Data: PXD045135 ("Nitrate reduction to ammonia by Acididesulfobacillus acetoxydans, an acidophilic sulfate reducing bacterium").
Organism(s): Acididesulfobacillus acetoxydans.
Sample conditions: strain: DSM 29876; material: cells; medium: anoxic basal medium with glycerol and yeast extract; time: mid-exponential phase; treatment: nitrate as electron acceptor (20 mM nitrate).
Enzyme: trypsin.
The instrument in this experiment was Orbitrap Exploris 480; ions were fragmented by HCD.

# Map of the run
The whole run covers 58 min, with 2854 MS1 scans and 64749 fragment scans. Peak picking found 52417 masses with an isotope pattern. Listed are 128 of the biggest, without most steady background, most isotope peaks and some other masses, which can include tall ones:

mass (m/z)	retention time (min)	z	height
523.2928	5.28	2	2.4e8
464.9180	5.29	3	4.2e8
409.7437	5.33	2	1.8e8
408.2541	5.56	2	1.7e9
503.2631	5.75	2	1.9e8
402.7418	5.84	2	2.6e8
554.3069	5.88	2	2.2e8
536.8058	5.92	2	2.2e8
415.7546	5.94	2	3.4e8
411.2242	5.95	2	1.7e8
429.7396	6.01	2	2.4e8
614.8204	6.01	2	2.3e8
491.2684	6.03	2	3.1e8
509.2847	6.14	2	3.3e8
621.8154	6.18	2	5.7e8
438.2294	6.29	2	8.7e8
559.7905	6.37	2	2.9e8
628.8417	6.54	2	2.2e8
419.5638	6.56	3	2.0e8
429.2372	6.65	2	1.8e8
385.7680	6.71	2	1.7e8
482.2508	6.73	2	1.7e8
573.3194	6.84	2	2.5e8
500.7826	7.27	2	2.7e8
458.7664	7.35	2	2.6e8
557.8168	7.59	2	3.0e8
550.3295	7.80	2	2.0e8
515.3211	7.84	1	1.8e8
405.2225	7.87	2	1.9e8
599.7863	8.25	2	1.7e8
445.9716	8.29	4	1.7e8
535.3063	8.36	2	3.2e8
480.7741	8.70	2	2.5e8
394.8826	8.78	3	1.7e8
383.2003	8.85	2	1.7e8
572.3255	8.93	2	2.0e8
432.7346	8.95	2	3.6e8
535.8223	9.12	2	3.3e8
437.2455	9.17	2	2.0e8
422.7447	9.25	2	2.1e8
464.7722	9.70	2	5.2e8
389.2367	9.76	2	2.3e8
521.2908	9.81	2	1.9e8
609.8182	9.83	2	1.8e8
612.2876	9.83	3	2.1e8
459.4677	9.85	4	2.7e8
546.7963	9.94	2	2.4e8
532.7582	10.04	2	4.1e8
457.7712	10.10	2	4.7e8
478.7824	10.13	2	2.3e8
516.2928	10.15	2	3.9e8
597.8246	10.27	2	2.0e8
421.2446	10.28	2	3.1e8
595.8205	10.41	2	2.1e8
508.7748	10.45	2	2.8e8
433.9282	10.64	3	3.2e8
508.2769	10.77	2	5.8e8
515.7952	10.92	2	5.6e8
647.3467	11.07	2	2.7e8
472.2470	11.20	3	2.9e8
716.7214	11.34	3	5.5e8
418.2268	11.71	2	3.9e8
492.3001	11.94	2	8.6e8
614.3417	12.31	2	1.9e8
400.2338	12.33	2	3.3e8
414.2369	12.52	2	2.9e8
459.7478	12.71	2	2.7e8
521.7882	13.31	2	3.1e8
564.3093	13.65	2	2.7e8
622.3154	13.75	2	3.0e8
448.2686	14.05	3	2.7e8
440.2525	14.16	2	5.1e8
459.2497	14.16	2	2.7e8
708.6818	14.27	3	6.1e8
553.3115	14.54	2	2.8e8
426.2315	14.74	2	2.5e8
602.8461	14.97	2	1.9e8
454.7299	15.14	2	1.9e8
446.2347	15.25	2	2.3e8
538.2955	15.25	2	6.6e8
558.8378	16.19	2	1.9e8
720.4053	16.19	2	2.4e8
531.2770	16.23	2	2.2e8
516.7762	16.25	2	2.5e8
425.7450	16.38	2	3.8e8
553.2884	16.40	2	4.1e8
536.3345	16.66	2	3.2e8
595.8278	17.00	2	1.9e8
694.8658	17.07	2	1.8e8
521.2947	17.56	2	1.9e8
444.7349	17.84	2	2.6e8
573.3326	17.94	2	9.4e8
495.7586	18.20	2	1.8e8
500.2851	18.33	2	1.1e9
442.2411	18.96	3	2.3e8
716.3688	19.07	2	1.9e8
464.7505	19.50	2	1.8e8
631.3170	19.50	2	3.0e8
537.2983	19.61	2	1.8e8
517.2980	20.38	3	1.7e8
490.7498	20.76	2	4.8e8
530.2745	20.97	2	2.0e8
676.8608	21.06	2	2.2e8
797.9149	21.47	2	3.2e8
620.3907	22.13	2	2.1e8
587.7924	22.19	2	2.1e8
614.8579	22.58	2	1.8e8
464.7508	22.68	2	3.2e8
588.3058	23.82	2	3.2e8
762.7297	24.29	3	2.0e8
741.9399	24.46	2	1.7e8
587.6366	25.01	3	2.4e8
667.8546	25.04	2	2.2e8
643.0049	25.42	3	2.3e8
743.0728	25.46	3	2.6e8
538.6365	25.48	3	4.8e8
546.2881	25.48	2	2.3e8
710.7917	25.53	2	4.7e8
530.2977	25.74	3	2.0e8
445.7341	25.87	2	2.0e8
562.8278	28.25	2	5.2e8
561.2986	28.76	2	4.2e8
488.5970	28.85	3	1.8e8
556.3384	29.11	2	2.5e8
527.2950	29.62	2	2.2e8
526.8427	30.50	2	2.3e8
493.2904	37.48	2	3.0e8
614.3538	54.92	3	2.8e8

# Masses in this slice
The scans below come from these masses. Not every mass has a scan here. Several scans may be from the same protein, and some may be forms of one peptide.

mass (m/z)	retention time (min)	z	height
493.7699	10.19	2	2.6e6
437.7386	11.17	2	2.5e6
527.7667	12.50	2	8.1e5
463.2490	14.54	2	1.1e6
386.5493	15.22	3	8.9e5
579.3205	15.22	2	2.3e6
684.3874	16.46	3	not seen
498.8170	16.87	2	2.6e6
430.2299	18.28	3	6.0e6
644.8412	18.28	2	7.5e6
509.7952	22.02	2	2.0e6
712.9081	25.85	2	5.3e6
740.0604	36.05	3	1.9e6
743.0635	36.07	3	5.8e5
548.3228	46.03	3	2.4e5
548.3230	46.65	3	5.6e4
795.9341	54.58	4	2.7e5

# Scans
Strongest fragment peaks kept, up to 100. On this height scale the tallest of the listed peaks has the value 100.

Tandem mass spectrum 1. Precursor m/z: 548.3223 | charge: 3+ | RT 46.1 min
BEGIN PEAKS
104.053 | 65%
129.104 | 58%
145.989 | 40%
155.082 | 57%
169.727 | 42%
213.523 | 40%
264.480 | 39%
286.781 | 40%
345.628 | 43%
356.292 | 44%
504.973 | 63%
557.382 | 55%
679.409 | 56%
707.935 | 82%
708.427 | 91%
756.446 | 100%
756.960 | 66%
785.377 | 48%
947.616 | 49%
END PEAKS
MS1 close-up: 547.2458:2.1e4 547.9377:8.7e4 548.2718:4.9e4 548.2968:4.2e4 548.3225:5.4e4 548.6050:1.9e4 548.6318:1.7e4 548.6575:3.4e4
Leading candidate: MPGPIAEVYKVLGLR
Match confidence: strong
Identified fragments: {"557.382": "y5", "947.616": "y8", "679.409": "y12^2", "707.935": "y13^2", "756.446": "y14^2", "104.053": "imm(M)"}

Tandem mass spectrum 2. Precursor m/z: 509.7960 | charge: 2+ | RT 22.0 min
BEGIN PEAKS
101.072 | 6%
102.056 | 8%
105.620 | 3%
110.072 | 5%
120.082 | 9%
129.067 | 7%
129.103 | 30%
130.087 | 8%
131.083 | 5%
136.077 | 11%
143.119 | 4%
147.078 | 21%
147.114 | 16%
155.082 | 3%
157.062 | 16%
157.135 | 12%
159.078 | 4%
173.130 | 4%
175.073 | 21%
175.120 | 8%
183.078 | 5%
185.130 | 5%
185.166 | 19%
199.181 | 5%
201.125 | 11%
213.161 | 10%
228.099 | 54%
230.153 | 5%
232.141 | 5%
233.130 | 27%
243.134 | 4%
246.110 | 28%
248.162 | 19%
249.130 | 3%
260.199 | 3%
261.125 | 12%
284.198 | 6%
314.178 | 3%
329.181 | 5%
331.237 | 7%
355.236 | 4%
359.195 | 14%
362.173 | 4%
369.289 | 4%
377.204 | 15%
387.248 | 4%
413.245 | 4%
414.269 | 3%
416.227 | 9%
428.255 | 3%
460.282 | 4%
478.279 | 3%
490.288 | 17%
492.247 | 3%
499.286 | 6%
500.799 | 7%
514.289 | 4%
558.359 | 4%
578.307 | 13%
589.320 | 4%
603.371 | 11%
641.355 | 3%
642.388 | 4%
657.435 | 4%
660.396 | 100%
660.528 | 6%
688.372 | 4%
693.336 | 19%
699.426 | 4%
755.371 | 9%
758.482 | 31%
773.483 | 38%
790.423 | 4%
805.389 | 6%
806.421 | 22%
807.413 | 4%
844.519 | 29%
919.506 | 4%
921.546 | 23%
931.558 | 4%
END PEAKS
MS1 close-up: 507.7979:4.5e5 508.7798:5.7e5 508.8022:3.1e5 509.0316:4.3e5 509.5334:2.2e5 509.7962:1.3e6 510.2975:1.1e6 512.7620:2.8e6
Leading candidate: SSALGLIETK
Match confidence: very strong
Identified fragments: {"147.114": "y1", "248.162": "y2", "377.204": "y3", "490.288": "y4", "603.371": "y5", "660.396": "y6", "773.483": "y7", "387.248": "y7^2", "844.519": "y8", "931.558": "y9", "175.073": "b2", "246.110": "b3", "359.195": "b4", "642.388": "b7", "129.103": "y1-H2O", "130.087": "y1-NH3", "230.153": "y2-H2O", "157.062": "b2-H2O", "228.099": "b3-H2O", "147.078": "a2", "131.083": "internal SA-CO", "157.135": "internal AL-CO", "159.078": "internal SA", "185.130": "internal AL", "243.134": "internal IE", "284.198": "internal LGL", "329.181": "internal SALG", "355.236": "internal ALGL", "413.245": "internal GLIE", "102.056": "imm(E)"}

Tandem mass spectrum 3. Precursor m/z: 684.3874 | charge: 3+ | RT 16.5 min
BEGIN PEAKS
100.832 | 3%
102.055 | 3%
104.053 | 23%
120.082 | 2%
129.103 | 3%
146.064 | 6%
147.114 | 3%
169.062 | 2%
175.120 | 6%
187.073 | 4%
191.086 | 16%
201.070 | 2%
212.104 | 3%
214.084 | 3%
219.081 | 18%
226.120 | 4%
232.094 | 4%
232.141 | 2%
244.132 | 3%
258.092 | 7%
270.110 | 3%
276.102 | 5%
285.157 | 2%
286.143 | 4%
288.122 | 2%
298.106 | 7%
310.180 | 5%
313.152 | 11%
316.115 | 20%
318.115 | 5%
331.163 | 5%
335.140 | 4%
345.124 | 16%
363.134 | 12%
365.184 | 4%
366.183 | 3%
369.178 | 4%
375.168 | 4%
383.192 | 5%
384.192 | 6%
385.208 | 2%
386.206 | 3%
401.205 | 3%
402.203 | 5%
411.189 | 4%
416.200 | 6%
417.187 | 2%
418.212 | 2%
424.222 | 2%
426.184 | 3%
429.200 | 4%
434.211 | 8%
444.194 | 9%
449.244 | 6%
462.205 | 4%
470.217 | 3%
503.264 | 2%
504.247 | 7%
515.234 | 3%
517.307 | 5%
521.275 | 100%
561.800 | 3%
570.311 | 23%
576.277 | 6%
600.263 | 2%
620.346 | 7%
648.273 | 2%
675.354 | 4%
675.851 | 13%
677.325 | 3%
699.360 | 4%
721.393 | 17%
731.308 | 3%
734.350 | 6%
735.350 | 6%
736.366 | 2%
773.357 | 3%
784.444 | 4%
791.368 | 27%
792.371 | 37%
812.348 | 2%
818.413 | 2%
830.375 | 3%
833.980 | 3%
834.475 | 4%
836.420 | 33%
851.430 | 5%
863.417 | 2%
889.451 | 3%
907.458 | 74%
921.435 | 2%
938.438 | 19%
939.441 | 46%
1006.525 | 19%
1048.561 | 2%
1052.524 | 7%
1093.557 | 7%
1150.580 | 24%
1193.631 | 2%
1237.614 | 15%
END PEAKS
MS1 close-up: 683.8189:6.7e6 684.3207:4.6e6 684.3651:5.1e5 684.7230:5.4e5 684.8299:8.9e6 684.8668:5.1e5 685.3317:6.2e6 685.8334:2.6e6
Leading candidate: VGEVVAVHVIPRPHADVEK
Match confidence: strong
Identified fragments: {"147.114": "y1", "1048.561": "y9", "784.444": "y14^2", "833.980": "y15^2", "286.143": "b3", "385.208": "b4", "129.103": "a2", "102.055": "imm(E)", "834.475": "y15^2 isotope"}
Probable second peptide in the scan: MSGSVADTVPNYK [z=2] - b2 219.081, b3 276.102, y2 310.180, b4 363.134, y3 424.222, b5 462.205, y4 521.275, y5 620.346, b7 648.273, y6 721.393, y7 836.420, y8 907.458, y9 1006.525, y10 1093.557, y11 1150.580, y12 1237.614

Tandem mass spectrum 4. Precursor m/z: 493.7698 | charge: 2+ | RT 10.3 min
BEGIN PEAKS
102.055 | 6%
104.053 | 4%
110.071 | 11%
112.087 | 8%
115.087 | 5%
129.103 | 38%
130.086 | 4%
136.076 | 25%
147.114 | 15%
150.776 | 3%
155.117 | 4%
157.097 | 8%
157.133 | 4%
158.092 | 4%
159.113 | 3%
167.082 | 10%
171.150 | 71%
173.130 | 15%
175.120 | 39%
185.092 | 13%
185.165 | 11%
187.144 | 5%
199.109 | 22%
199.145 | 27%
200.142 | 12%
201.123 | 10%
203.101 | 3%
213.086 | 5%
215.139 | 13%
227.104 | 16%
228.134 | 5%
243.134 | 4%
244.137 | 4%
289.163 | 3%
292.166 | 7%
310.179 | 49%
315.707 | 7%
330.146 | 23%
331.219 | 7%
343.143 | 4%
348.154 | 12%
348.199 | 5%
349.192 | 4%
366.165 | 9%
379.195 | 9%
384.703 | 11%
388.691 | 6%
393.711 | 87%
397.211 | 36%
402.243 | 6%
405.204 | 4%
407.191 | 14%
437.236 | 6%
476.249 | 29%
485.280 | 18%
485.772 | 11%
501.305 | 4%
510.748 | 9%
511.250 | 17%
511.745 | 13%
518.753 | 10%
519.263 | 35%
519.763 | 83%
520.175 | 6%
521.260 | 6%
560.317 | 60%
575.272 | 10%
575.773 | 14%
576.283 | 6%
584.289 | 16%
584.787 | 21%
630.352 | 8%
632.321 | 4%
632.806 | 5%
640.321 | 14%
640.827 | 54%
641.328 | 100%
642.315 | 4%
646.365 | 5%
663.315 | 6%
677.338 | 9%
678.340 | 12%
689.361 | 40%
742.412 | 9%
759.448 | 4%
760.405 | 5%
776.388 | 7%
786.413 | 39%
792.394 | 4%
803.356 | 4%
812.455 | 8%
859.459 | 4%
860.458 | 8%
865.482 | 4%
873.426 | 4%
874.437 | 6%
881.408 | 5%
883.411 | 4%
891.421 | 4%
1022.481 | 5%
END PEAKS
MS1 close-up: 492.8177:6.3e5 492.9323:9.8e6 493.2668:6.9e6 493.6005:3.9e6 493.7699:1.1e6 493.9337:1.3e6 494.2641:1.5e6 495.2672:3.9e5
Leading candidate: LSPEGTINR
Match confidence: very strong
Identified fragments: {"175.120": "y1", "289.163": "y2", "402.243": "y3", "560.317": "y5", "689.361": "y6", "786.413": "y7", "393.711": "y7^2", "201.123": "b2", "158.092": "y1-NH3", "485.280": "y4-H2O", "384.703": "y7-H2O^2", "173.130": "a2", "102.055": "imm(E)", "112.087": "imm(R-NH3)"}

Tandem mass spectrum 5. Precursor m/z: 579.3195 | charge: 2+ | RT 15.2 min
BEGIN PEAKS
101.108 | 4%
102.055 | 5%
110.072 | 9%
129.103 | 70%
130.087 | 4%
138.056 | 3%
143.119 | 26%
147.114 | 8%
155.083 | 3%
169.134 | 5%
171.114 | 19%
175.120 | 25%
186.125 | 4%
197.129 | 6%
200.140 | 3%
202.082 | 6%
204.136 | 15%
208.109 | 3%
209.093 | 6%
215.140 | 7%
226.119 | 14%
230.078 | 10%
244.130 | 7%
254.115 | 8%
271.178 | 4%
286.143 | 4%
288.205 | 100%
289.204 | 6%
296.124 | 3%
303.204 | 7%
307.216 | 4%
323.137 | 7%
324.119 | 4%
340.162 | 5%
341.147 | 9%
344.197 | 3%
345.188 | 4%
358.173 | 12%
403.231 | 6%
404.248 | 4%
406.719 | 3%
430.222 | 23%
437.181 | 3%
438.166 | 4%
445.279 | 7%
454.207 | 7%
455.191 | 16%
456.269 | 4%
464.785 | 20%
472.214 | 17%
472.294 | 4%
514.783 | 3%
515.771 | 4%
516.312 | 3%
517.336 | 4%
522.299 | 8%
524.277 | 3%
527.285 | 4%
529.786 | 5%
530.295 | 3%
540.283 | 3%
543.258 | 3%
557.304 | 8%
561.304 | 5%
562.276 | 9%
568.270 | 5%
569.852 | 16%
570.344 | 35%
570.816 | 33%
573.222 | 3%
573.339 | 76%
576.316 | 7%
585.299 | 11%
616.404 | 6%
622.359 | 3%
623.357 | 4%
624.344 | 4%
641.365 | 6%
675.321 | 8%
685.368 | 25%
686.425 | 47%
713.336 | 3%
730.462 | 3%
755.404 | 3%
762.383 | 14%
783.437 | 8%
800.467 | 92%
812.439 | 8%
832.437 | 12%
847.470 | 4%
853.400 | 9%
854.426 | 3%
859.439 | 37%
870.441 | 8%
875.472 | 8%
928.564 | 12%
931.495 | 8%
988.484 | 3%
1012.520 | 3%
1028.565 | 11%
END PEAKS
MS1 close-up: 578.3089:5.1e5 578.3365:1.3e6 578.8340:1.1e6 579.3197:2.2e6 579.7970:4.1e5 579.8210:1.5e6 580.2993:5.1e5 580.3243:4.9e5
Leading candidate: NDKNIGLDLR
Match confidence: very strong
Identified fragments: {"175.120": "y1", "288.205": "y2", "403.231": "y3", "516.312": "y4", "573.339": "y5", "686.425": "y6", "800.467": "y7", "928.564": "y8", "464.785": "y8^2", "522.299": "y9^2", "230.078": "b2", "358.173": "b3", "472.214": "b4", "585.299": "b5", "755.404": "b7", "870.441": "b8", "271.178": "y2-NH3", "783.437": "y7-NH3", "456.269": "y8-NH3^2", "340.162": "b3-H2O", "341.147": "b3-NH3", "454.207": "b4-H2O", "455.191": "b4-NH3", "568.270": "b5-NH3", "853.400": "b8-NH3", "202.082": "a2", "557.304": "a5", "143.119": "internal IG-CO", "171.114": "internal IG", "244.130": "internal DK", "286.143": "internal GLD", "101.108": "imm(K)"}

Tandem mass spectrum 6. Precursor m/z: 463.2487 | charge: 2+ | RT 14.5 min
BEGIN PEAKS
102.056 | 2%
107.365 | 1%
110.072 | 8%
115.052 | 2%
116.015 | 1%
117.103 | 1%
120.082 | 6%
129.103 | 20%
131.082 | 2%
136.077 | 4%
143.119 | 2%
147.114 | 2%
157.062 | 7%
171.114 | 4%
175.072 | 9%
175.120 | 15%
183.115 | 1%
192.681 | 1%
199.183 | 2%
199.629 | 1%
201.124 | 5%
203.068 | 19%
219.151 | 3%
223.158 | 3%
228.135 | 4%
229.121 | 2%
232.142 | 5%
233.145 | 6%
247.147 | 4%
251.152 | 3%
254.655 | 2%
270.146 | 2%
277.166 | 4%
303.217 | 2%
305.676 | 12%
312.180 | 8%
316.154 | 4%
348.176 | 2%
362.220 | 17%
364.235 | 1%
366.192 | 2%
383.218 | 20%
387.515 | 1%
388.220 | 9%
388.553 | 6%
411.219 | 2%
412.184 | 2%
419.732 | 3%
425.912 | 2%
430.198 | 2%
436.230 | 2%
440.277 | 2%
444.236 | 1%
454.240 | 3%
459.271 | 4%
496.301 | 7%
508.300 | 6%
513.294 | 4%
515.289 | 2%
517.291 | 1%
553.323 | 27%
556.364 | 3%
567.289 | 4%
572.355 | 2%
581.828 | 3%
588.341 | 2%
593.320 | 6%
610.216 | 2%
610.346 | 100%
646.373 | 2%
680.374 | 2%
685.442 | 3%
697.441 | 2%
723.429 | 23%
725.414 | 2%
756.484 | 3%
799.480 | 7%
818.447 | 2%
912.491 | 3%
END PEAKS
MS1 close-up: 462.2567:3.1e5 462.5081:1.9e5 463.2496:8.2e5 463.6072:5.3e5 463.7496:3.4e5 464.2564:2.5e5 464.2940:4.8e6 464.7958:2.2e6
Leading candidate: SDLGGIAHR
Match confidence: very strong
Identified fragments: {"175.120": "y1", "312.180": "y2", "383.218": "y3", "496.301": "y4", "553.323": "y5", "277.166": "y5^2", "610.346": "y6", "305.676": "y6^2", "723.429": "y7", "362.220": "y7^2", "419.732": "y8^2", "203.068": "b2", "316.154": "b3", "430.198": "b5", "366.192": "y3-NH3", "593.320": "y6-NH3", "411.219": "y8-NH3^2", "412.184": "b5-H2O", "175.072": "a2", "454.240": "parent-H2O^2", "115.052": "internal GG", "143.119": "internal LG-CO", "171.114": "internal LG", "201.124": "internal DL-CO", "228.135": "internal LGG", "229.121": "internal DL", "110.072": "imm(H)"}

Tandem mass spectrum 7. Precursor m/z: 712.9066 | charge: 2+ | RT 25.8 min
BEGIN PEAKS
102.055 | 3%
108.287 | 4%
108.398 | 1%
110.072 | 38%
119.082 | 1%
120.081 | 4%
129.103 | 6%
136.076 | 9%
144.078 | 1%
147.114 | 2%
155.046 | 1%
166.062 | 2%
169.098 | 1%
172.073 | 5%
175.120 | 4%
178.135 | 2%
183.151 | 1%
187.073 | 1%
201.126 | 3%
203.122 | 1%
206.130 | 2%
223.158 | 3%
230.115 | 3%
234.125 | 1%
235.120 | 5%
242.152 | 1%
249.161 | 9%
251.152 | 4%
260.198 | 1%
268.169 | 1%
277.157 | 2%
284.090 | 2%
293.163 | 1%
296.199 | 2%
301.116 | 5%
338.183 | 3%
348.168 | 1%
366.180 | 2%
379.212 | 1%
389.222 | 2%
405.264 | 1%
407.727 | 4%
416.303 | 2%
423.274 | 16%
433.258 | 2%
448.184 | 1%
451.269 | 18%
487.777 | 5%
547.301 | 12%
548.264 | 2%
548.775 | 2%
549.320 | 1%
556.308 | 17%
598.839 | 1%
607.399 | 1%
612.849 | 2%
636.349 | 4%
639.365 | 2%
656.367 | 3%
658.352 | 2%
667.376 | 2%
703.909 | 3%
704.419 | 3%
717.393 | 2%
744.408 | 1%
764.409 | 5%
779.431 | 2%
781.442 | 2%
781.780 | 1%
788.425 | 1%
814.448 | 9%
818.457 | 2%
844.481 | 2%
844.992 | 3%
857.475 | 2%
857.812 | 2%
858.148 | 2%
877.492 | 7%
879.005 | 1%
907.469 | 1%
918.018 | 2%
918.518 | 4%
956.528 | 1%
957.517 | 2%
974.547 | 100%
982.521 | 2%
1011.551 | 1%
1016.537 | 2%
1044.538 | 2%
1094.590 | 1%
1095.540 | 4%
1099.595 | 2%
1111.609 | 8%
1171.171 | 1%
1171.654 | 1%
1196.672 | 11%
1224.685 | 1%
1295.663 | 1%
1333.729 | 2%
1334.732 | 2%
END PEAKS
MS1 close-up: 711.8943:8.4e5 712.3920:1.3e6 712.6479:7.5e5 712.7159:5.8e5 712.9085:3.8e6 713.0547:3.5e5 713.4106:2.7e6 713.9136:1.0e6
Leading candidate: LSIHPLQSFAGVR
Match confidence: very strong
Identified fragments: {"175.120": "y1", "549.320": "y5", "636.349": "y6", "764.409": "y7", "877.492": "y8", "974.547": "y9", "487.777": "y9^2", "1111.609": "y10", "556.308": "y10^2", "1224.685": "y11", "612.849": "y11^2", "656.367": "y12^2", "201.126": "b2", "451.269": "b4", "956.528": "y9-H2O", "957.517": "y9-NH3", "547.301": "y10-H2O^2", "296.199": "b3-H2O", "433.258": "b4-H2O", "423.274": "a4", "703.909": "parent-H2O^2", "223.158": "internal IH-CO", "235.120": "internal HP", "242.152": "internal LQ", "251.152": "internal IH", "338.183": "internal SIH", "110.072": "imm(H)", "120.081": "imm(F)"}

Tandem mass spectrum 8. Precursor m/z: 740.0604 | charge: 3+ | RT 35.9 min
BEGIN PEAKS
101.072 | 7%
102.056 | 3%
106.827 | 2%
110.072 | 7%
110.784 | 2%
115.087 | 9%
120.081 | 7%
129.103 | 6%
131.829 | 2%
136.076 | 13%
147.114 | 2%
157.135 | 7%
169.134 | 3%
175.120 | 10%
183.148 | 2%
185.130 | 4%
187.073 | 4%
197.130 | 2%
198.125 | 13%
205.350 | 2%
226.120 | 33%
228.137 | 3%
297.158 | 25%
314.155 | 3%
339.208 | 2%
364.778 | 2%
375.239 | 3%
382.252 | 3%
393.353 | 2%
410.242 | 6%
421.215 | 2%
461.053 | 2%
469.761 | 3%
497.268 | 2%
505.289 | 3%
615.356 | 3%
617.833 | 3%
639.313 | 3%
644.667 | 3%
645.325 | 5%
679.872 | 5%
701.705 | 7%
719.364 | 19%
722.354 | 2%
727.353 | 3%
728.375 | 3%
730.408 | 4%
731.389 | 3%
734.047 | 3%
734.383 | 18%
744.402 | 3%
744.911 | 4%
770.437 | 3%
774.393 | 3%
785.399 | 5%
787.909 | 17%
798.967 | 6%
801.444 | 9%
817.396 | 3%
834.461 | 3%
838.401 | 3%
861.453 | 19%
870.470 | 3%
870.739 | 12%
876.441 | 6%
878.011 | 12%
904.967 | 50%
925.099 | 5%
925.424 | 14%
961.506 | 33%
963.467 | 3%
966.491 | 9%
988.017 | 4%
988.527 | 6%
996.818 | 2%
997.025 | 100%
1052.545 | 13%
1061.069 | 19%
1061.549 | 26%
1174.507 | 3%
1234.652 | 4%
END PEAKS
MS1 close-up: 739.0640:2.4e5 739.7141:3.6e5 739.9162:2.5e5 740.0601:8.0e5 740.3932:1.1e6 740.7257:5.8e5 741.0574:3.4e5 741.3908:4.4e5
Leading candidate: PQALSFSEELTEVQSQLRR
Match confidence: very strong
Identified fragments: {"175.120": "y1", "615.356": "y10^2", "679.872": "y11^2", "744.402": "y12^2", "787.909": "y13^2", "861.453": "y14^2", "904.967": "y15^2", "961.506": "y16^2", "997.025": "y17^2", "1061.069": "y18^2", "226.120": "b2", "297.158": "b3", "410.242": "b4", "497.268": "b5", "770.437": "y6-NH3", "988.017": "y17-H2O^2", "988.527": "y17-NH3^2", "1052.545": "y18-NH3^2", "198.125": "a2", "734.047": "parent-H2O^3", "734.383": "parent-NH3^3", "157.135": "internal AL-CO", "185.130": "internal AL", "228.137": "internal VQ", "101.072": "imm(Q)", "102.056": "imm(E)", "120.081": "imm(F)"}

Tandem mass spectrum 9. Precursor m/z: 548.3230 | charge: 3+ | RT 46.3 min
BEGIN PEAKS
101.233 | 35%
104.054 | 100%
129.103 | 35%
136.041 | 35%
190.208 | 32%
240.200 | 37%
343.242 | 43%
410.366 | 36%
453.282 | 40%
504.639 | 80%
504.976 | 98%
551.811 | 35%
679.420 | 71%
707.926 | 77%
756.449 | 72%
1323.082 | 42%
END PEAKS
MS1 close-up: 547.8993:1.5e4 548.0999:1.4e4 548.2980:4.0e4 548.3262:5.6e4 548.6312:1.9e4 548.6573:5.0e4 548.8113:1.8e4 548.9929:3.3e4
The same precursor as scan 1 and at about the same time. Shared peaks include scan 1's y12^2, y13^2 and y14^2.
Leading candidate: MPGPIAEVYKVLGLR
Match confidence: strong
Identified fragments: {"343.242": "y6^2", "679.420": "y12^2", "707.926": "y13^2", "756.449": "y14^2", "504.639": "y14^3", "104.054": "imm(M)", "504.976": "y14^3 isotope"}

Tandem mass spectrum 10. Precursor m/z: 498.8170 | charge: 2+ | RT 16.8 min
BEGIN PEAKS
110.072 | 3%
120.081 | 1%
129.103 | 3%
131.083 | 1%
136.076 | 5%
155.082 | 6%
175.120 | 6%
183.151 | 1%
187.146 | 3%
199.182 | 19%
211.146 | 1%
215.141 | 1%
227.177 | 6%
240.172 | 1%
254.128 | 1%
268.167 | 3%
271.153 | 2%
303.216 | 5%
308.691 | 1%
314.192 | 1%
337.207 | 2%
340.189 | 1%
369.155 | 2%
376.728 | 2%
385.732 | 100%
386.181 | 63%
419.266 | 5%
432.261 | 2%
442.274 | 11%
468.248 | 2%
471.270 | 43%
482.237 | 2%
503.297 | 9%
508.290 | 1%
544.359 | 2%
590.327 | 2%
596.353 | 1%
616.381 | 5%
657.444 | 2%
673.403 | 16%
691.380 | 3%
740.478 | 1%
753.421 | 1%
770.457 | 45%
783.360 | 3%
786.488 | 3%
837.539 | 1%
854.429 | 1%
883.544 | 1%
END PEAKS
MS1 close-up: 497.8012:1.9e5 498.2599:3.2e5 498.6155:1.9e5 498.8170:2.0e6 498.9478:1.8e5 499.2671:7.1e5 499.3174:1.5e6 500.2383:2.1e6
Leading candidate: LPELLAGKR
Match confidence: strong
Identified fragments: {"175.120": "y1", "303.216": "y2", "544.359": "y5", "657.444": "y6", "786.488": "y7", "883.544": "y8", "442.274": "y8^2", "211.146": "b2", "340.189": "b3", "183.151": "a2"}

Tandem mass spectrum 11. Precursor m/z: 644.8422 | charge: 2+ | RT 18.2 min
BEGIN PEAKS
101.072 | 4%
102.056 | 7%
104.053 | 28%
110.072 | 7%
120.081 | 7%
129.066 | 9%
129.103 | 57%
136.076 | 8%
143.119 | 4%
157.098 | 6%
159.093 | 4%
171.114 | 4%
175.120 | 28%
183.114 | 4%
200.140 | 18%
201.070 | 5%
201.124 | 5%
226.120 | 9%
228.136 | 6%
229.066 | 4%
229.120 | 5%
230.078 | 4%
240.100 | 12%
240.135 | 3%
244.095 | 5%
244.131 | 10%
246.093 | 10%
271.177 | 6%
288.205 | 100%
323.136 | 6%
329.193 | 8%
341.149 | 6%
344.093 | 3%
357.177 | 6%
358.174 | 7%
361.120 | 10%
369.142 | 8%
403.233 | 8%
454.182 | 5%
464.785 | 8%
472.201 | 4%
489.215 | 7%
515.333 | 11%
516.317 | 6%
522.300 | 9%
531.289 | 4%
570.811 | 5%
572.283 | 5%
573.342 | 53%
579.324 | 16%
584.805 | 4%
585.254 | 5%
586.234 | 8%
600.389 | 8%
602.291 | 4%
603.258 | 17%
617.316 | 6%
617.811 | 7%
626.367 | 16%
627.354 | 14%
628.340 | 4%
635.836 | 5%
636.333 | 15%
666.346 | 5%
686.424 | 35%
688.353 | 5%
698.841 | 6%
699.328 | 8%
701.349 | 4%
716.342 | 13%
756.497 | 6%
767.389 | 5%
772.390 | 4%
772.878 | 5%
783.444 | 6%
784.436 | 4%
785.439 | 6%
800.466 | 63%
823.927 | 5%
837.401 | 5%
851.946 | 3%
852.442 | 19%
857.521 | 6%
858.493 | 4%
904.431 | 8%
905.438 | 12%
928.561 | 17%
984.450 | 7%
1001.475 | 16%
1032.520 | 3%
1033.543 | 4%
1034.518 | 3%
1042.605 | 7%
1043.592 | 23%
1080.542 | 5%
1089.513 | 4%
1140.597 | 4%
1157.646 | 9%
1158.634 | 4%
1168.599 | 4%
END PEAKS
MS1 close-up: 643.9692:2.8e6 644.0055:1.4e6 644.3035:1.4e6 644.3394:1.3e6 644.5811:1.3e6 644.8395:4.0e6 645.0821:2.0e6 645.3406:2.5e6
Against scan 5, this peptide measures about 131.05 Da heavier. The peaks in common include that scan's y3, y4, y5, y6, y7, y8, y8^2 and y9^2. Moved by the same mass: that scan's b2 to 361.120 (b3 here), b3 to 489.215 (b4 here), b4 to 603.258 (b5 here), b5 to 716.342 (b6 here), b8 to 1001.475 (b9 here).
Leading candidate: MNDKNIGLDLR
Match confidence: very strong
Identified fragments: {"175.120": "y1", "288.205": "y2", "403.233": "y3", "516.317": "y4", "573.342": "y5", "686.424": "y6", "800.466": "y7", "928.561": "y8", "464.785": "y8^2", "1043.592": "y9", "522.300": "y9^2", "579.324": "y10^2", "246.093": "b2", "361.120": "b3", "489.215": "b4", "603.258": "b5", "716.342": "b6", "1001.475": "b9", "271.177": "y2-NH3", "783.444": "y7-NH3", "1140.597": "y10-NH3", "570.811": "y10-NH3^2", "229.066": "b2-NH3", "344.093": "b3-NH3", "585.254": "b5-H2O", "586.234": "b5-NH3", "984.450": "b9-NH3", "688.353": "a6", "635.836": "parent-H2O^2", "636.333": "parent-NH3^2", "143.119": "internal IG-CO", "171.114": "internal IG", "200.140": "internal NI-CO", "201.124": "internal LD-CO", "228.136": "internal NI", "229.120": "internal LD", "230.078": "internal ND", "244.131": "internal DK", "358.174": "internal NDK", "104.053": "imm(M)"}

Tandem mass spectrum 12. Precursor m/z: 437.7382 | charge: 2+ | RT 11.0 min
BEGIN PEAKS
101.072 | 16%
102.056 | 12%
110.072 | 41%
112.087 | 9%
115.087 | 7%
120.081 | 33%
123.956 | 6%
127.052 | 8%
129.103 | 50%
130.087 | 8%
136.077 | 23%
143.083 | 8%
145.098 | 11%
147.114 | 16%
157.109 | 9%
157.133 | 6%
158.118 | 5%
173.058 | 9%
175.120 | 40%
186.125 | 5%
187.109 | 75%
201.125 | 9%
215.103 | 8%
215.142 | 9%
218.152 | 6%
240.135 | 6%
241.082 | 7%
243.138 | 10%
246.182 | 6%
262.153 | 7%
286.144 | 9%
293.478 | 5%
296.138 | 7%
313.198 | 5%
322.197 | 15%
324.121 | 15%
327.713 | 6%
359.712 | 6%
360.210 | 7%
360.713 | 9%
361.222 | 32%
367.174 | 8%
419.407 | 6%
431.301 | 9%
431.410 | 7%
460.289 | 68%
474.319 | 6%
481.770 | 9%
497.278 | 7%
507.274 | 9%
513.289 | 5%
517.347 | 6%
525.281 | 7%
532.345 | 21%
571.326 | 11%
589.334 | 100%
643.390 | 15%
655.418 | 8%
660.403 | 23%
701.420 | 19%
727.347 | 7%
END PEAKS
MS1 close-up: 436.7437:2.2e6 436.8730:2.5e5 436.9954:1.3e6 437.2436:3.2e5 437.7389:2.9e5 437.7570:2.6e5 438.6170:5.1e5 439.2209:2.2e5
Leading candidate: GDIEVVSR
Match confidence: very strong
Identified fragments: {"175.120": "y1", "262.153": "y2", "361.222": "y3", "460.289": "y4", "589.334": "y5", "173.058": "b2", "286.144": "b3", "157.109": "y1-H2O", "571.326": "y5-H2O", "102.056": "imm(E)", "112.087": "imm(R-NH3)"}

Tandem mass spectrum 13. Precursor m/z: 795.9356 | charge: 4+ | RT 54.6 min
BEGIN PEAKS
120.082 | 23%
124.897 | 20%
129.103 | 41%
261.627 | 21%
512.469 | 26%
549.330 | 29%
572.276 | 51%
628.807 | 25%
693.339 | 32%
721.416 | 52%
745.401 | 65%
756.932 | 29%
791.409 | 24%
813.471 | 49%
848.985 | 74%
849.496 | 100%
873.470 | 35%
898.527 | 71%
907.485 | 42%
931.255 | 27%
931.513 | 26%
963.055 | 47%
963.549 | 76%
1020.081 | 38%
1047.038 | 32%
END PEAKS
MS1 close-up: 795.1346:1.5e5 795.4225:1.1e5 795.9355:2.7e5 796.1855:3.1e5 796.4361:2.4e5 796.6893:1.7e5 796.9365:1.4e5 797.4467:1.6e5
Leading candidate: LTTREPDDSQLEVALAALERVLASGQELR
Match confidence: strong
Identified fragments: {"873.470": "y8", "721.416": "y13^2", "756.932": "y14^2", "813.471": "y15^2", "848.985": "y16^2", "898.527": "y17^2", "963.055": "y18^2", "572.276": "b10^2", "628.807": "b11^2", "693.339": "b12^2", "791.409": "parent-H2O^4", "963.549": "y18^2 isotope"}

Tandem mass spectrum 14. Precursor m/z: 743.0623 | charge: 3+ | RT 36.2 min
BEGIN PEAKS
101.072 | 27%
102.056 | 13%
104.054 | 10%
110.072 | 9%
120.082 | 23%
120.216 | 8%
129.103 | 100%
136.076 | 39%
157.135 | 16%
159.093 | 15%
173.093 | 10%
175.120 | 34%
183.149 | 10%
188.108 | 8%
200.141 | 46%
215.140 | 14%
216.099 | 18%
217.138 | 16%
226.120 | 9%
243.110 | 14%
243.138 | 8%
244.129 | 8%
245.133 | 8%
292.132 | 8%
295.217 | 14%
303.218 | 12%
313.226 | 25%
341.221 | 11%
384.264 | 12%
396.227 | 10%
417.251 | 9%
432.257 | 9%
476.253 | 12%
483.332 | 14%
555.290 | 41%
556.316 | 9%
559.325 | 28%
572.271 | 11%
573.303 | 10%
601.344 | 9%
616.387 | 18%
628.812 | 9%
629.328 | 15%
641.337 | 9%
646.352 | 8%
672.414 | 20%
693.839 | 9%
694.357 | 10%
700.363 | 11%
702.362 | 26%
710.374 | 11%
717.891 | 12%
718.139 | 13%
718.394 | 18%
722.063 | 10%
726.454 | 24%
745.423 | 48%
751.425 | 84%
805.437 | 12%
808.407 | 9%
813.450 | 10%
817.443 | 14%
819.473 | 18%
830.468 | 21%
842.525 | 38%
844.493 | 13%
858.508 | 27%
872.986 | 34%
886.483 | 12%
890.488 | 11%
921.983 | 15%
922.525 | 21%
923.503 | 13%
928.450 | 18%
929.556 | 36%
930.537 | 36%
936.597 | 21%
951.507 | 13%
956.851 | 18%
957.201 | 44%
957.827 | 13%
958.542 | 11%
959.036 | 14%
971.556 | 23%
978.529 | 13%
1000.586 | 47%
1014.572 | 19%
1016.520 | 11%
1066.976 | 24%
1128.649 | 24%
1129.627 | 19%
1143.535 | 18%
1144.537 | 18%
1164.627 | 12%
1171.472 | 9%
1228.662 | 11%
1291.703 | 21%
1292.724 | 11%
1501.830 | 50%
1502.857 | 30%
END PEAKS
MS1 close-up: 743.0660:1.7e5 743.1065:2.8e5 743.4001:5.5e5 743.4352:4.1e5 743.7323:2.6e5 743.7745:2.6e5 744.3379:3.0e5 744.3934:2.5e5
Leading candidate: LTTREPDDSQLEVALAALER
Match confidence: strong
Identified fragments: {"175.120": "y1", "417.251": "y3", "559.325": "y5", "672.414": "y6", "842.525": "y8", "971.556": "y9", "215.140": "b2", "601.344": "b5", "928.450": "b8", "1143.535": "b10", "572.271": "b10^2", "628.812": "b11^2", "101.072": "imm(Q)", "102.056": "imm(E)", "1144.537": "b10 isotope"}

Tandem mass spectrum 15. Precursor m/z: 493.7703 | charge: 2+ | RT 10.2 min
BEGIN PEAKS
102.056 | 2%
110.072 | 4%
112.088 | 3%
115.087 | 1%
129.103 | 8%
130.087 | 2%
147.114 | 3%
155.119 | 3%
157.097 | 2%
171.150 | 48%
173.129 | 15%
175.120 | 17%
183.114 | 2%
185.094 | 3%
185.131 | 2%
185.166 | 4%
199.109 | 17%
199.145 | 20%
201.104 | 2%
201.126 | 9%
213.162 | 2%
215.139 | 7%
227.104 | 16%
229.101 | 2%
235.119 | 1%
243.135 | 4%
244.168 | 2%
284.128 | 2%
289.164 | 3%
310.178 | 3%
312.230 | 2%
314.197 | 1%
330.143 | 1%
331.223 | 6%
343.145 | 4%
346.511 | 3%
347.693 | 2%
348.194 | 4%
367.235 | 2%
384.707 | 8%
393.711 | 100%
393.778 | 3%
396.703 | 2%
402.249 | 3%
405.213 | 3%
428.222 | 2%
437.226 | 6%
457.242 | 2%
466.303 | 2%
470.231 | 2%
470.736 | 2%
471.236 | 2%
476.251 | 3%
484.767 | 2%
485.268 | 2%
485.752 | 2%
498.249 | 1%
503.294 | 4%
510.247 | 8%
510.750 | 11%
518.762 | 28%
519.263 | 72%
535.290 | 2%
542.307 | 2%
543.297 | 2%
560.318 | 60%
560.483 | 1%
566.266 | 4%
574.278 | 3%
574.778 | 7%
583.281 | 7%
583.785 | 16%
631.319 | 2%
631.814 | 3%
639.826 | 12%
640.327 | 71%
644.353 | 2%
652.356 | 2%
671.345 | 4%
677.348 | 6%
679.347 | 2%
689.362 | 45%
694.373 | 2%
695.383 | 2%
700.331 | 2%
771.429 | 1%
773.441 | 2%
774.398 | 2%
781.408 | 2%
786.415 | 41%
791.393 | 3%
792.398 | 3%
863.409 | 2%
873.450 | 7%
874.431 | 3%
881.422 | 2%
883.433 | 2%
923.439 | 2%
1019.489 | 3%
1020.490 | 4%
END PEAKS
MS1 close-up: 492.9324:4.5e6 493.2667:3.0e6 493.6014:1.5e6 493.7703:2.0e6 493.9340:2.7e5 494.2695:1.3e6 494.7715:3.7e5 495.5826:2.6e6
The same precursor as scan 4 and at about the same time. Shared peaks include scan 4's b2, y1, y2, y3, y5, y6, y7 and y7^2.
Leading candidate: LSPEGTINR
Match confidence: very strong
Identified fragments: {"175.120": "y1", "289.164": "y2", "402.249": "y3", "503.294": "y4", "560.318": "y5", "689.362": "y6", "786.415": "y7", "393.711": "y7^2", "873.450": "y8", "437.226": "y8^2", "201.126": "b2", "542.307": "y5-H2O", "543.297": "y5-NH3", "671.345": "y6-H2O", "384.707": "y7-H2O^2", "428.222": "y8-H2O^2", "183.114": "b2-H2O", "173.129": "a2", "484.767": "parent-H2O^2", "284.128": "internal PEG", "102.056": "imm(E)", "112.088": "imm(R-NH3)", "485.268": "parent-H2O^2 isotope"}

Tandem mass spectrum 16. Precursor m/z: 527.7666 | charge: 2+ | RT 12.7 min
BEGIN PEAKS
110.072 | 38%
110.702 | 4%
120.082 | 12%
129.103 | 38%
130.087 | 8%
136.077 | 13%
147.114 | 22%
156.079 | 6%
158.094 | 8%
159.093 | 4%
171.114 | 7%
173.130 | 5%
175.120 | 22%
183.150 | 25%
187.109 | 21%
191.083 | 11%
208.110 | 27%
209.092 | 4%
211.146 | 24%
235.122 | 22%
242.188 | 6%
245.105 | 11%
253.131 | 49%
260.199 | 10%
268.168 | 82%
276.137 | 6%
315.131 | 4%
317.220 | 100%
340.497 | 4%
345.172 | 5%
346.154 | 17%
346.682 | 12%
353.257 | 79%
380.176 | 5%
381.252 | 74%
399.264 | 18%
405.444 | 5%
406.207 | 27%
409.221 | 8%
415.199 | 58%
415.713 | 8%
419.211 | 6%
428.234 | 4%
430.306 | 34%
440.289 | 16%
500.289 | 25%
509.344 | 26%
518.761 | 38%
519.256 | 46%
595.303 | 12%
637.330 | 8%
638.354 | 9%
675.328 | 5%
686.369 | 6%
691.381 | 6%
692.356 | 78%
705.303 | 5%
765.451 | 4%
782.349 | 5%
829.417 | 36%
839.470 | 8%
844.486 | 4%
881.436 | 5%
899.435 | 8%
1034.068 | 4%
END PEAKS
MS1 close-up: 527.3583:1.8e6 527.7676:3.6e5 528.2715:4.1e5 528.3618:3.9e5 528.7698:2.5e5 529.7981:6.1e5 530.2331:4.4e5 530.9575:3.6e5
Leading candidate: QPHPWAYR
Match confidence: very strong
Identified fragments: {"175.120": "y1", "409.221": "y3", "595.303": "y4", "692.356": "y5", "346.682": "y5^2", "829.417": "y6", "158.094": "y1-NH3", "675.328": "y5-NH3", "208.110": "b2-H2O", "209.092": "b2-NH3", "345.172": "b3-H2O", "346.154": "b3-NH3", "518.761": "parent-H2O^2", "519.256": "parent-NH3^2", "110.072": "imm(H)", "136.077": "imm(Y)", "159.093": "imm(W)"}

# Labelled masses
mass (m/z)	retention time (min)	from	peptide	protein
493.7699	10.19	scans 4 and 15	LSPEGTINR	DegT/DnrJ/EryC1/StrS aminotransferase family (A0A8S0W5I8)
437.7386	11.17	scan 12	GDIEVVSR	6-phosphogluconate dehydrogenase C-terminal domain-like (A0A8S0W1U4)
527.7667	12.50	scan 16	QPHPWAYR	DegT/DnrJ/EryC1/StrS aminotransferase family (A0A8S0W5I8)
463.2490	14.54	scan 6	SDLGGIAHR	6-phosphogluconate dehydrogenase C-terminal domain-like (A0A8S0W1U4)
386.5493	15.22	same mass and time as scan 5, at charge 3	NDKNIGLDLR	DegT/DnrJ/EryC1/StrS aminotransferase family (A0A8S0W5I8)
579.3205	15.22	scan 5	NDKNIGLDLR	DegT/DnrJ/EryC1/StrS aminotransferase family (A0A8S0W5I8)
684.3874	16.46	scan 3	VGEVVAVHVIPRPHADVEK	BMC domain protein (A0A8S0W7Z0)
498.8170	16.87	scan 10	LPELLAGKR	DegT/DnrJ/EryC1/StrS aminotransferase family (A0A8S0W5I8)
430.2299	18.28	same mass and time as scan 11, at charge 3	MNDKNIGLDLR	DegT/DnrJ/EryC1/StrS aminotransferase family (A0A8S0W5I8)
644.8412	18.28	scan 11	MNDKNIGLDLR	DegT/DnrJ/EryC1/StrS aminotransferase family (A0A8S0W5I8)
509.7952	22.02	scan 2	SSALGLIETK	BMC domain protein (A0A8S0W7Z0)
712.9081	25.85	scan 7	LSIHPLQSFAGVR	6-phosphogluconate dehydrogenase C-terminal domain-like (A0A8S0W1U4)
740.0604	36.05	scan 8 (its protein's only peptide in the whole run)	PQALSFSEELTEVQSQLRR	Geranylgeranyl pyrophosphate synthase (A0A8S0X5K9) (rests on one peptide)
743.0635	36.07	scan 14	LTTREPDDSQLEVALAALER	PF07136 protein (A0A8S0XUU5)
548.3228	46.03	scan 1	MPGPIAEVYKVLGLR	6-phosphogluconate dehydrogenase C-terminal domain-like (A0A8S0W1U4)
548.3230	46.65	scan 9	MPGPIAEVYKVLGLR	6-phosphogluconate dehydrogenase C-terminal domain-like (A0A8S0W1U4)
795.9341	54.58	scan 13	LTTREPDDSQLEVALAALERVLASGQELR	PF07136 protein (A0A8S0XUU5)

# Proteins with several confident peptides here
- Scans 1, 6, 7, 9 and 12: 4 peptides of 6-phosphogluconate dehydrogenase C-terminal domain-like (DEACI_0552, A0A8S0W1U4). These scans cover residues 111-123, 149-157, 229-236 and 241-255 of its 285 residues.
- Scans 2 and 3: 2 peptides of BMC domain protein (DEACI_1965, A0A8S0W7Z0). These scans cover residues 2-11 and 67-85 of its 100 residues.
- Scans 4, 5, 10, 11, 15 and 16: 5 peptides of DegT/DnrJ/EryC1/StrS aminotransferase family (DEACI_2050, A0A8S0W5I8). These scans cover residues 8-18, 155-163, 260-267 and 292-300 of its 406 residues.
- Scans 13 and 14: 2 peptides of PF07136 protein (DEACI_0374, A0A8S0XUU5). These scans cover residues 248-276 of its 276 residues.